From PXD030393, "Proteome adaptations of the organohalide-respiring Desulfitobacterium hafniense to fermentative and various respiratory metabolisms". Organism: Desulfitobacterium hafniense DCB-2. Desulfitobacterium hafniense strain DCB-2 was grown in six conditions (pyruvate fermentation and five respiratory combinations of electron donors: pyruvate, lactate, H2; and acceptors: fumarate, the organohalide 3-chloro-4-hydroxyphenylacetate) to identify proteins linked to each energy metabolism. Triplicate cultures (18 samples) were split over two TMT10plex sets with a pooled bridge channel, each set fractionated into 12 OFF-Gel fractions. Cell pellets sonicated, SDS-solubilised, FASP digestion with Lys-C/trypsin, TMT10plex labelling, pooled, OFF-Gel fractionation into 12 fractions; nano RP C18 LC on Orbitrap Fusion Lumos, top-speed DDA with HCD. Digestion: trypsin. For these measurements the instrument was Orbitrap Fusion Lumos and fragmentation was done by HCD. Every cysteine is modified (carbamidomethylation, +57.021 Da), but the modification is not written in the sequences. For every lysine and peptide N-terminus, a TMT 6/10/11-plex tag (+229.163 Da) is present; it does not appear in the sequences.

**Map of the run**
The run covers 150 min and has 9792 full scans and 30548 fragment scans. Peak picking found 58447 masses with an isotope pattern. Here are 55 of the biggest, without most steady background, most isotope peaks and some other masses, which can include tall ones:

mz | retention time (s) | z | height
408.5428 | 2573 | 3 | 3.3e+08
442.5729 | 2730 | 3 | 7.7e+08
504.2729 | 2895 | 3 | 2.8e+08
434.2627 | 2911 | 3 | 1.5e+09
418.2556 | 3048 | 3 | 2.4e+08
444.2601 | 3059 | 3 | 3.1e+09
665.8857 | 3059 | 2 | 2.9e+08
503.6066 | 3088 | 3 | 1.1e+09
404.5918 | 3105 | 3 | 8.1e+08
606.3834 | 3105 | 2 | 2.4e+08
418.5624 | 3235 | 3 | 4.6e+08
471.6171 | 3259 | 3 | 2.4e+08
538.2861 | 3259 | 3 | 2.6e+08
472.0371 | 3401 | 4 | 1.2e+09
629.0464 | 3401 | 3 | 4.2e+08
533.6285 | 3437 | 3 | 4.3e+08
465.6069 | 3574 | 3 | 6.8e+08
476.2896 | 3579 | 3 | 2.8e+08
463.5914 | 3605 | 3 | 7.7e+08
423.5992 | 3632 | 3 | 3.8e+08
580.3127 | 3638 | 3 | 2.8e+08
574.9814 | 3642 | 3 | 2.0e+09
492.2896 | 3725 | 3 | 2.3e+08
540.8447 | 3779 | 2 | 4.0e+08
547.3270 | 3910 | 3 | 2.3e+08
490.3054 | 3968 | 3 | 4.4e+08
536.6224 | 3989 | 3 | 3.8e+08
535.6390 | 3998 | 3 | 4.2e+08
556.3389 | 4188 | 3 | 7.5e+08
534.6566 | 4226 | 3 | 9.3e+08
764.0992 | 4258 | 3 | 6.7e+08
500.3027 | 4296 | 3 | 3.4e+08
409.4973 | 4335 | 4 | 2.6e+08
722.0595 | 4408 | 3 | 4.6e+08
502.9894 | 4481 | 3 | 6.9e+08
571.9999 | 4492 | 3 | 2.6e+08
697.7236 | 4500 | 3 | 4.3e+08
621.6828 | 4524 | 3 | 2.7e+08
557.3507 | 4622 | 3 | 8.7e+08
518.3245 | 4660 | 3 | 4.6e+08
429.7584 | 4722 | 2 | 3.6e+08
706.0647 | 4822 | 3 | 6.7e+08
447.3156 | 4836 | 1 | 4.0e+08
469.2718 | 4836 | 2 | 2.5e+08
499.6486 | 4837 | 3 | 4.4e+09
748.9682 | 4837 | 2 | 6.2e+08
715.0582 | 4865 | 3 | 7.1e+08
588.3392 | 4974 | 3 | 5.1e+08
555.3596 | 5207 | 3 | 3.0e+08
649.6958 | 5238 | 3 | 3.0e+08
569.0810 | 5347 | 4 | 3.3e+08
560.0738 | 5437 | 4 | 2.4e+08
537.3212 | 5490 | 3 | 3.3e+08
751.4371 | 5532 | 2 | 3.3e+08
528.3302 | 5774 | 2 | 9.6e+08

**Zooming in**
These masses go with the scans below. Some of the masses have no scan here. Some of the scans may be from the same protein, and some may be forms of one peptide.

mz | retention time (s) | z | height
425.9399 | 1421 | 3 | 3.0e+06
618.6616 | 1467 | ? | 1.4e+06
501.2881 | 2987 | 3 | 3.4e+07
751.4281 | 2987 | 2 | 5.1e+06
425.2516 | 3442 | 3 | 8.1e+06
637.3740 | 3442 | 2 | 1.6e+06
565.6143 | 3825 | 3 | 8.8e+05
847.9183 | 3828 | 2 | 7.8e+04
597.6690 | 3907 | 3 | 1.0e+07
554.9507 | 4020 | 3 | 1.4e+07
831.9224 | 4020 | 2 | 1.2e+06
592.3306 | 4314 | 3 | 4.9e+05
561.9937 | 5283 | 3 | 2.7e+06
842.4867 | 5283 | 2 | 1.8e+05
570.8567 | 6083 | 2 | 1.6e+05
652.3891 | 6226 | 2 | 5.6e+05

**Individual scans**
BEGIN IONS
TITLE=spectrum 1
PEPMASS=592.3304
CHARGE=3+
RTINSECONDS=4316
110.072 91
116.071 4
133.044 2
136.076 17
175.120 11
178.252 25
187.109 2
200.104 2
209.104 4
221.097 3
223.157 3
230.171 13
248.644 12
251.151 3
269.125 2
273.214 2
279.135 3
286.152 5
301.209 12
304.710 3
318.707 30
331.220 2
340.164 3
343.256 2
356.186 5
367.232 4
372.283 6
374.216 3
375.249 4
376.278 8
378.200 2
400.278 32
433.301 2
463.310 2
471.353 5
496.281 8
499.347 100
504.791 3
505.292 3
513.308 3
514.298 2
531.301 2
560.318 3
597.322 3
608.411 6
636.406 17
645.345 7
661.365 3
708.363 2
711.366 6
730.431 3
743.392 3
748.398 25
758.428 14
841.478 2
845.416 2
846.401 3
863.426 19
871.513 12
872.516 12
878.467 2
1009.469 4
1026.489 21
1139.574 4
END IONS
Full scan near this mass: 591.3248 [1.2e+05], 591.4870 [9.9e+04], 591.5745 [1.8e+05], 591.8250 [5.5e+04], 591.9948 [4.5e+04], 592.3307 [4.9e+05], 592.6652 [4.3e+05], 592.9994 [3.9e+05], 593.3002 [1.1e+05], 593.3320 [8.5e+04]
Leading candidate: AVVHLYN(deam)STSVAQR
Certainty: near certain
Other contenders: nothing close
Annotation:
110.072 Imm-H
136.076 Imm-Y
175.120 y_1
187.109 SV internal
200.104 AQ internal
223.157 HL-CO internal
230.171 cleaved tag
251.151 HL internal
273.214 a_1
286.152 y_2-NH3
301.209 b_1
318.707 b_4++
372.283 a_2
374.216 y_3
375.249 b_5++
400.278 b_2
471.353 a_3
499.347 b_3
505.292 b_7-H2O++
514.298 b_7++
560.318 y_5
608.411 a_4
636.406 b_4
661.365 y_6
748.398 y_7
845.416 y_8-H2O
846.401 y_8-NH3
863.426 y_8
1009.469 y_9-NH3
1026.489 y_9
1139.574 y_10

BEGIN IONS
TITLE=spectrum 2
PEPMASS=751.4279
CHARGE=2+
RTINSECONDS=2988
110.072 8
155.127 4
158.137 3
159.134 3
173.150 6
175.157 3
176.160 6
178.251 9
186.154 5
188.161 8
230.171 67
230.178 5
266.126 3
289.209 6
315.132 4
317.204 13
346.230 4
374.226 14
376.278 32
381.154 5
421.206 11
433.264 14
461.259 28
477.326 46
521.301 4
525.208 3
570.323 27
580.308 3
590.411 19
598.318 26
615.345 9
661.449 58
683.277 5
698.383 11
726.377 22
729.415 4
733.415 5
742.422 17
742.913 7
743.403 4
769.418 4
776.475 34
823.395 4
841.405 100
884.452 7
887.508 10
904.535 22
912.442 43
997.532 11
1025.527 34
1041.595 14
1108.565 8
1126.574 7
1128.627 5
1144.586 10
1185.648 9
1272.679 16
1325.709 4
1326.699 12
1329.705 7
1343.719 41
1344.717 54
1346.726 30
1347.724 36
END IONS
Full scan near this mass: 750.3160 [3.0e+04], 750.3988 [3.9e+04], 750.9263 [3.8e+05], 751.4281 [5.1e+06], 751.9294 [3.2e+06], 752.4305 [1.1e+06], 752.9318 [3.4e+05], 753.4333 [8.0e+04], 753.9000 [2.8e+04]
Leading candidate: SGSHQDAITK
Certainty: near certain
Other contenders: nothing close
Annotation:
110.072 Imm-H
230.171 cleaved tag
266.126 HQ internal
289.209 a_1
315.132 QDA internal
317.204 b_1
346.230 a_2
374.226 b_2
376.278 y_1
381.154 HQD internal
421.206 b_6++
433.264 a_3
461.259 b_3
477.326 y_2
521.301 y_7++
570.323 a_4
580.308 b_4-H2O
590.411 y_3
598.318 b_4
661.449 y_4
698.383 a_5
726.377 b_5
742.422 prec-H2O++
742.913 prec-NH3++
776.475 y_5
823.395 b_6-H2O
841.405 b_6
884.452 a_7
887.508 y_6-NH3
904.535 y_6
912.442 b_7
997.532 a_8
1025.527 b_8
1041.595 y_7
1108.565 b_9-H2O
1126.574 b_9
1128.627 y_8
1185.648 y_9

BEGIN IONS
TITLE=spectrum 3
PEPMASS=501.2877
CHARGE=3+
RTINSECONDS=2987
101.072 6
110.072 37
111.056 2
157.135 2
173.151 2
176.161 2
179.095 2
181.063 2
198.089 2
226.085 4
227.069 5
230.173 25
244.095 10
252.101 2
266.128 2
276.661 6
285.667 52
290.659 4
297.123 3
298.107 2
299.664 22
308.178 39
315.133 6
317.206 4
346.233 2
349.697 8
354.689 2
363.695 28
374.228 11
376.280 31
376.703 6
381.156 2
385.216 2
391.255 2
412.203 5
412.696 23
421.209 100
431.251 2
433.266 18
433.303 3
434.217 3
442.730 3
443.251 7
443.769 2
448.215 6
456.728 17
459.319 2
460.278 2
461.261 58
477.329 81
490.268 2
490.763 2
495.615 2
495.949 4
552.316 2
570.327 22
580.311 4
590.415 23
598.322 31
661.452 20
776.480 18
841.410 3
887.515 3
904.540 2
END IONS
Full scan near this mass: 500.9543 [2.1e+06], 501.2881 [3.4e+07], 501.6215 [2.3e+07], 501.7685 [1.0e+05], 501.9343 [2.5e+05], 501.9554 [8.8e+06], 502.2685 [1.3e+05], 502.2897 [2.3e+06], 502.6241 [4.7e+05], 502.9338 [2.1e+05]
The same neutral mass as scan 2, in a different charge state and at about the same time. Shared peaks include that scan's b_6, b_6++, y_1, y_2, y_3, y_4, y_5 and y_6.
Leading candidate: SGSHQDAITK
Certainty: near certain
Other contenders: nothing close
Annotation:
101.072 Imm-Q
110.072 Imm-H
230.173 cleaved tag
244.095 QD internal
266.128 HQ internal
290.659 b_4-H2O++
299.664 b_4++
315.133 QDA internal
317.206 b_1
346.233 a_2
354.689 b_5-H2O++
363.695 b_5++
374.228 b_2
376.280 y_1
381.156 HQD internal
412.203 b_6-H2O++
412.696 b_6-NH3++
421.209 b_6++
433.266 a_3
443.251 b_3-H2O
443.769 y_6-H2O++
448.215 b_7-NH3++
456.728 b_7++
459.319 y_2-H2O
461.261 b_3
477.329 y_2
495.615 prec-NH3+++
495.949 prec-NH3+++ isotope
570.327 a_4
580.311 b_4-H2O
590.415 y_3
598.322 b_4
661.452 y_4
776.480 y_5
841.410 b_6
887.515 y_6-NH3
904.540 y_6

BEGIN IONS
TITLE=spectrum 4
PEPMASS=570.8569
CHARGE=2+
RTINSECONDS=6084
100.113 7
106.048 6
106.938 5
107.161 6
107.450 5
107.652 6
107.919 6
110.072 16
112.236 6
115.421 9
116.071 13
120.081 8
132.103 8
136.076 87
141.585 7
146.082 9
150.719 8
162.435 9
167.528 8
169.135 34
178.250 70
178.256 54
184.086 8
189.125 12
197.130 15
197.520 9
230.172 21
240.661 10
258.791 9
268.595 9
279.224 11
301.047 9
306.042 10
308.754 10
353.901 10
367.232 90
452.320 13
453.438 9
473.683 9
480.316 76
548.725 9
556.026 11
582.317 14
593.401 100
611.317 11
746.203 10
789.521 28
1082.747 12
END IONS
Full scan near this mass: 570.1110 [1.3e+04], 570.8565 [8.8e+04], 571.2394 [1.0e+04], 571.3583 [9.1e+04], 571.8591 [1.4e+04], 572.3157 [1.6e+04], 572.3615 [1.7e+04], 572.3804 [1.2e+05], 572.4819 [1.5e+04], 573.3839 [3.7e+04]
Leading candidate: HILPVYGL
Certainty: near certain
Other contenders: nothing close
Annotation:
110.072 Imm-H
132.103 y_1
136.076 Imm-Y
169.135 PV-CO internal
189.125 y_2
197.130 PV internal
230.172 cleaved tag
367.232 b_1
452.320 a_2
480.316 b_2
593.401 b_3
789.521 b_5

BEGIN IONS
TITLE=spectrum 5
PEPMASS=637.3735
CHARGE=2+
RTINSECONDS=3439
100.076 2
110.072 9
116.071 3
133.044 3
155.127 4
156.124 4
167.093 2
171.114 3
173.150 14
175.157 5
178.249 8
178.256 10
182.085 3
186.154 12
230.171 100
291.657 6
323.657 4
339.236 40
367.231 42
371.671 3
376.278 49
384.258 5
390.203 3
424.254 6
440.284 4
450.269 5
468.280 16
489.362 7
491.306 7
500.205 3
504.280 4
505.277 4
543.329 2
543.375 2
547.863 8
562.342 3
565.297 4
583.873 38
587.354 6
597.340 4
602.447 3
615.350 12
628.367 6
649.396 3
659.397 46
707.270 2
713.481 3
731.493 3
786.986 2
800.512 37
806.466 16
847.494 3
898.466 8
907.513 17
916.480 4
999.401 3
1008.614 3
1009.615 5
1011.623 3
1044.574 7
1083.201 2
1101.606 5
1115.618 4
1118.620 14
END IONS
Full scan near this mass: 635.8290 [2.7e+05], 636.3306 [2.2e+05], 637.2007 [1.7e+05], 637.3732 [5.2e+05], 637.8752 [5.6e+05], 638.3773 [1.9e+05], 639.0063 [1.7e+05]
Leading candidate: HTFPADK
Certainty: near certain
Other contenders: nothing close
Annotation:
110.072 Imm-H
230.171 cleaved tag
339.236 a_1
367.231 b_1
376.278 y_1
440.284 a_2
450.269 b_2-H2O
468.280 b_2
491.306 y_2
562.342 y_3
587.354 a_3
597.340 b_3-H2O
615.350 b_3
628.367 prec-H2O++
659.397 y_4
806.466 y_5
898.466 b_6
907.513 y_6

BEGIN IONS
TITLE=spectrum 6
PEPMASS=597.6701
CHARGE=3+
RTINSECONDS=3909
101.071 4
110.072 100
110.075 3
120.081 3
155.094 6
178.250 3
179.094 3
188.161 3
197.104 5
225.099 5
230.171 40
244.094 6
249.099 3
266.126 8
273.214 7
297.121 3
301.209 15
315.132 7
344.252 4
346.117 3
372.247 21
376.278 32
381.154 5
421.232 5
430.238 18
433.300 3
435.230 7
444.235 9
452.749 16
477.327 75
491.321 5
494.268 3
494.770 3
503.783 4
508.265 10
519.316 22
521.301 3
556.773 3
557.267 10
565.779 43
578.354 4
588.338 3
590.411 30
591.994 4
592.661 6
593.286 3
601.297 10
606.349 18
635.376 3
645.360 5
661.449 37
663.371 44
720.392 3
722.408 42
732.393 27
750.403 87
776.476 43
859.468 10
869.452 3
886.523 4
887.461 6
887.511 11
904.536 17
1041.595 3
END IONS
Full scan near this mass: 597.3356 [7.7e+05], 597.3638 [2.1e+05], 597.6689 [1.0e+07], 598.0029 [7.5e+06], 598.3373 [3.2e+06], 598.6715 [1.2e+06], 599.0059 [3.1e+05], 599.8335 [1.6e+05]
Compared with scan 3, the neutral mass is about 289.15 Da heavier. Shared peaks include scan 3's y_1, y_2, y_3, y_4, y_5 and y_6. Shifted by that mass, divided by the ion's charge: that scan's b_1 to 606.349 (b_4 here), b_2 to 663.371 (b_5 here), b_3 to 750.403 (b_6 here), b_4 to 887.461 (b_7 here), b_4++ to 444.235 (b_7++ here).
Leading candidate: AAFSGSHQDAITK
Certainty: near certain
Other contenders: nothing close
Annotation:
101.071 Imm-Q
110.072 Imm-H
120.081 Imm-F
197.104 SH-CO internal
225.099 SH internal
230.171 cleaved tag
244.094 QD internal
266.126 HQ internal
273.214 a_1
301.209 b_1
315.132 QDA internal
344.252 a_2
372.247 b_2
376.278 y_1
381.154 HQD internal
435.230 b_7-H2O++
444.235 b_7++
477.327 y_2
491.321 a_3
508.265 b_8++
519.316 b_3
521.301 y_7++
556.773 b_9-H2O++
557.267 b_9-NH3++
565.779 b_9++
578.354 a_4
588.338 b_4-H2O
590.411 y_3
591.994 prec-NH3+++
601.297 b_10++
606.349 b_4
635.376 a_5
645.360 b_5-H2O
661.449 y_4
663.371 b_5
722.408 a_6
732.393 b_6-H2O
750.403 b_6
776.476 y_5
859.468 a_7
869.452 b_7-H2O
886.523 y_6-H2O
887.461 b_7
887.511 y_6-NH3
904.536 y_6
1041.595 y_7

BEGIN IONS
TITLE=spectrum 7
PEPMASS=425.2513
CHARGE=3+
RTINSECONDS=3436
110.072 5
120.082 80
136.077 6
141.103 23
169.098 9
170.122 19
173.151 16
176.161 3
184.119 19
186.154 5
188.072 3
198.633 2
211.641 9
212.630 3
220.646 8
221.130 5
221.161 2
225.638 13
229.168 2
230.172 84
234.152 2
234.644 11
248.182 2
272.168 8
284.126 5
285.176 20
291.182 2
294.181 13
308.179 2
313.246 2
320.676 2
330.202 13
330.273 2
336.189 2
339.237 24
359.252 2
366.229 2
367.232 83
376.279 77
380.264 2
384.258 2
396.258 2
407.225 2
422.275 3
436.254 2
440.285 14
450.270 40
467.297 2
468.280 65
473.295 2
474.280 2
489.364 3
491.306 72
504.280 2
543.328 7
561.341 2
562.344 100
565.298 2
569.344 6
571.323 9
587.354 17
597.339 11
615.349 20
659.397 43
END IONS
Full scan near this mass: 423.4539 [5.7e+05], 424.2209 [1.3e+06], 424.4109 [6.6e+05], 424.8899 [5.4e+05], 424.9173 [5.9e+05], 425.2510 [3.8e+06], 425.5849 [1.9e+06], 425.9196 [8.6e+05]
The same neutral mass as scan 5, in a different charge state and at about the same time. Recurring here: scan 5's b_1, b_2, b_3, y_1, y_2, y_3 and y_4.
Leading candidate: HTFPADK
Certainty: near certain
Other contenders: nothing close
Annotation:
110.072 Imm-H
120.082 Imm-F
141.103 PA-CO internal
169.098 PA internal
184.119 b_1++
225.638 b_2-H2O++
230.172 cleaved tag
234.644 b_2++
284.126 PAD internal
308.179 b_3++
330.202 y_4++
339.237 a_1
359.252 y_1-NH3
367.232 b_1
376.279 y_1
440.285 a_2
450.270 b_2-H2O
468.280 b_2
473.295 y_2-H2O
474.280 y_2-NH3
491.306 y_2
562.344 y_3
587.354 a_3
597.339 b_3-H2O
615.349 b_3
659.397 y_4

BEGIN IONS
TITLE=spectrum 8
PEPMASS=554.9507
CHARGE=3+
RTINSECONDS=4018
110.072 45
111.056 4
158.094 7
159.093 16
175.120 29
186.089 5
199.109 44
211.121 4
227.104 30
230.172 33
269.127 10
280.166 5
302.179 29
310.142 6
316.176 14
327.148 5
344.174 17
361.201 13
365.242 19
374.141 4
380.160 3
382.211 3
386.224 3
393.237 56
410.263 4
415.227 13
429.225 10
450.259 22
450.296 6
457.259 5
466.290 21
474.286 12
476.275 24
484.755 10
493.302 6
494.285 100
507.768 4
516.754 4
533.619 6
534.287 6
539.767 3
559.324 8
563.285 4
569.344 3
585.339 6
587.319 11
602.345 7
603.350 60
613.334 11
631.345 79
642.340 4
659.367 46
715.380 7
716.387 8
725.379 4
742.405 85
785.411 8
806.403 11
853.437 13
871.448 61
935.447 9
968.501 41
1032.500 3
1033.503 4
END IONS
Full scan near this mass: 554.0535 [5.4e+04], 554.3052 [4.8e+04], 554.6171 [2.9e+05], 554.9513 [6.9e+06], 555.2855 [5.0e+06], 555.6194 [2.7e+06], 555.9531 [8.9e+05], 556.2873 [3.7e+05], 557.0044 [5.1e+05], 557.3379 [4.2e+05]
Leading candidate: YTHPEM(ox)GQLWR
Certainty: near certain
Other contenders: nothing close
Annotation:
110.072 Imm-H
158.094 y_1-NH3
159.093 Imm-W
175.120 y_1
186.089 GQ internal
199.109 PE-CO internal
227.104 PE internal
230.172 cleaved tag
316.176 b_3++
344.174 y_2-NH3
361.201 y_2
365.242 a_1
374.141 PEM(ox) internal
393.237 b_1
429.225 b_5++
457.259 y_3-NH3
466.290 a_2
474.286 y_3
476.275 b_2-H2O
484.755 y_8-CH4SO++
494.285 b_2
516.754 y_8++
533.619 prec-CH4SO+++
602.345 y_4
603.350 a_3
613.334 b_3-H2O
631.345 b_3
642.340 y_5-NH3
659.367 y_5
742.405 y_6-CH4SO
806.403 y_6
871.448 y_7-CH4SO
935.447 y_7
968.501 y_8-CH4SO
1032.500 y_8
1033.503 y_8 isotope

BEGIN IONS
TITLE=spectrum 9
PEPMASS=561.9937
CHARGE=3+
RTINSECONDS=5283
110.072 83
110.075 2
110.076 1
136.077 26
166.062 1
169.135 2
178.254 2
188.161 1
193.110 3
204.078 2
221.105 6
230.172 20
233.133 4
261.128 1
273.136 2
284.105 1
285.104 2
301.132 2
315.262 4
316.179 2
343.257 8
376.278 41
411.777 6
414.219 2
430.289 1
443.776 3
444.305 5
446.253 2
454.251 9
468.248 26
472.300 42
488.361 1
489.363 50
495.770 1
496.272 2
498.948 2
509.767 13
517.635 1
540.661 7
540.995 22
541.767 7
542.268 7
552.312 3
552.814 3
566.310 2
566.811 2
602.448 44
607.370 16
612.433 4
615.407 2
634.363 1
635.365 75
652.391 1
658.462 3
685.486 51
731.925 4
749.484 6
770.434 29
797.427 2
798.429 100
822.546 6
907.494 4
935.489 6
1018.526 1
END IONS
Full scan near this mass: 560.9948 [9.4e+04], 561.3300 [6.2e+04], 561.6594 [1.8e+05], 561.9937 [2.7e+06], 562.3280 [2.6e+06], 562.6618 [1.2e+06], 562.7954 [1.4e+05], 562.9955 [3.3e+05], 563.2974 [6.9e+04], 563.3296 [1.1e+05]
Leading candidate: LEYYHM(ox)LLK
Certainty: near certain
Other contenders: nothing close
Annotation:
110.072 Imm-H
136.077 Imm-Y
230.172 cleaved tag
233.133 M(ox)L-CO internal
261.128 M(ox)L internal
273.136 YH-CO internal
285.104 HM(ox) internal
301.132 YH internal
315.262 a_1
343.257 b_1
376.278 y_1
411.777 y_5-CH4SO++
443.776 y_5++
444.305 a_2
468.248 b_5++
472.300 b_2
489.363 y_2
540.661 prec-CH4SO+++
541.767 b_6++
542.268 b_6++ isotope
602.448 y_3
607.370 a_3
635.365 b_3
685.486 y_4-CH4SO
749.484 y_4
770.434 a_4
798.429 b_4
822.546 y_5-CH4SO
907.494 a_5
935.489 b_5
1018.526 b_6-CH4SO

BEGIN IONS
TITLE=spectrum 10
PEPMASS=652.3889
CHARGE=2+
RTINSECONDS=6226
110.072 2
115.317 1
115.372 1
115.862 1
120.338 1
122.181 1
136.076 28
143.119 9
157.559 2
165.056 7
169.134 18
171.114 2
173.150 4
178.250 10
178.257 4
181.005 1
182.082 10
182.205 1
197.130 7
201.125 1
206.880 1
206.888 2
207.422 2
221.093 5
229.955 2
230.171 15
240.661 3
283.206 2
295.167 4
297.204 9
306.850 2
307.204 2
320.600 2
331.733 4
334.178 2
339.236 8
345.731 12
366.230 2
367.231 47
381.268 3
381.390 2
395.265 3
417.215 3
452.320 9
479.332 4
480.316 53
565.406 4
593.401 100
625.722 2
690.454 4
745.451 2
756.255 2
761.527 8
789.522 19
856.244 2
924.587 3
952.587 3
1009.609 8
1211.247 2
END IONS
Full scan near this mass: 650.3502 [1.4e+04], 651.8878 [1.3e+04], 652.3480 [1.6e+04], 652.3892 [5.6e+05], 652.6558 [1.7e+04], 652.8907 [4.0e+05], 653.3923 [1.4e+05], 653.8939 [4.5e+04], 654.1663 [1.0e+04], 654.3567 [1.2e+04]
Compared with scan 4, the neutral mass is about 163.06 Da heavier. Shared peaks include that scan's b_1, b_2, b_3 and b_5. Shifted by that mass: that scan's y_1 to 295.167 (y_2 here).
Leading candidate: HILPVYGLY
Certainty: near certain
Other contenders: nothing close
Annotation:
110.072 Imm-H
136.076 Imm-Y
143.119 GL-CO internal
169.134 PV-CO internal
171.114 GL internal
182.082 y_1
197.130 PV internal
221.093 YG internal
230.171 cleaved tag
295.167 y_2
334.178 y_3-H2O
339.236 a_1
345.731 b_4++
367.231 b_1
395.265 b_5++
417.215 PVYG internal
452.320 a_2
480.316 b_2
565.406 a_3
593.401 b_3
690.454 b_4
761.527 a_5
789.522 b_5
924.587 a_6
952.587 b_6
1009.609 b_7

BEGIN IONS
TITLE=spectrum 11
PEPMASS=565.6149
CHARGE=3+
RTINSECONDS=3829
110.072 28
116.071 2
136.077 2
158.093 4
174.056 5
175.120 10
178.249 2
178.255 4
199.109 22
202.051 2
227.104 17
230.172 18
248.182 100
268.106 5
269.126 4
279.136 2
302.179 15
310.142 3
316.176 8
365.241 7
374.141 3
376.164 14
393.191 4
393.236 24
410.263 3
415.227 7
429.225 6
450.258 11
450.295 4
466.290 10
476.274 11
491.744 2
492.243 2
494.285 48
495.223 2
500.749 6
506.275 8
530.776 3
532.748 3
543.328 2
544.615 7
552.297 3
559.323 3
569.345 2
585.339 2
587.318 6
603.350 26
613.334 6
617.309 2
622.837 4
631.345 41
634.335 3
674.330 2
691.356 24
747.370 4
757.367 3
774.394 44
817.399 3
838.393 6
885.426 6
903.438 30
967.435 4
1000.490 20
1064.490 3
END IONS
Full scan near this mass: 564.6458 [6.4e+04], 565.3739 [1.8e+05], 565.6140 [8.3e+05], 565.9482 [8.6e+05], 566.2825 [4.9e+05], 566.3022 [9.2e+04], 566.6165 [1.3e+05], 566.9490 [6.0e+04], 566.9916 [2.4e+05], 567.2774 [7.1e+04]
Compared with scan 8, the neutral mass is about 31.99 Da heavier. The peaks in common include scan 8's b_1, b_2, b_3, b_3++, b_5++ and y_1. Moved by the same mass: that scan's y_2 to 393.191, y_3 to 506.275, y_4 to 634.335, y_5 to 691.356, y_6 to 838.393.
Leading candidate: YTHPEM(ox)GQLW(diox)R
Certainty: very likely
Other contenders: nothing close
Annotation:
110.072 Imm-H
136.077 Imm-Y
158.093 y_1-NH3
175.120 y_1
199.109 PE-CO internal
227.104 PE internal
230.172 cleaved tag
316.176 b_3++
365.241 a_1
374.141 PEM(ox) internal
376.164 y_2-NH3
393.191 y_2
393.236 b_1
429.225 b_5++
466.290 a_2
476.274 b_2-H2O
494.285 b_2
500.749 y_8-CH4SO++
506.275 y_3
532.748 y_8++
603.350 a_3
613.334 b_3-H2O
617.309 y_4-NH3
631.345 b_3
634.335 y_4
674.330 y_5-NH3
691.356 y_5
774.394 y_6-CH4SO
838.393 y_6
903.438 y_7-CH4SO
967.435 y_7
1000.490 y_8-CH4SO
1064.490 y_8

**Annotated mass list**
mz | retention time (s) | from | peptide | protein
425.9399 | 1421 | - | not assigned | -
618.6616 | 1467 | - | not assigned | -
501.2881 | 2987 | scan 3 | SGSHQDAITK | leuA
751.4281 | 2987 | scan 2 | SGSHQDAITK | leuA
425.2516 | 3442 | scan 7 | HTFPADK | Arylsulfotransferase (B8FRJ0)
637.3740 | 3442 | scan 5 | HTFPADK | Arylsulfotransferase (B8FRJ0)
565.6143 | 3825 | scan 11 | YTHPEM(ox)GQLW(diox)R | Adenylosuccinate lyase (B8G0I6)
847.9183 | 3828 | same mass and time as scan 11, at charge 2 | YTHPEM(ox)GQLW(diox)R | Adenylosuccinate lyase (B8G0I6)
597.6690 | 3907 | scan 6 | AAFSGSHQDAITK | leuA
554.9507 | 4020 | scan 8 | YTHPEM(ox)GQLWR | Adenylosuccinate lyase (B8G0I6)
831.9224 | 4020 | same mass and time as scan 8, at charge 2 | YTHPEM(ox)GQLWR | Adenylosuccinate lyase (B8G0I6)
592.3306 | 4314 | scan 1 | AVVHLYN(deam)STSVAQR | leuA
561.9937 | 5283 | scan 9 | LEYYHM(ox)LLK | leuA
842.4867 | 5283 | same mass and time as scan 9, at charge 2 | LEYYHM(ox)LLK | leuA
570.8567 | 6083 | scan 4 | HILPVYGL | Arylsulfotransferase (B8FRJ0)
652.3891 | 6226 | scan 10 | HILPVYGLY | Arylsulfotransferase (B8FRJ0)

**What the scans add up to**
- Scans 1, 2, 3, 6 and 9: 4 peptides of 2-isopropylmalate synthase (leuA, Q24PE3). These scans cover residues 55-63, 123-136 and 331-343 of its 557 residues.
- Scans 4, 5, 7 and 10: 3 peptides of Arylsulfotransferase (Dhaf_3734, B8FRJ0). These scans cover residues 78-84 and 86-94 of its 628 residues.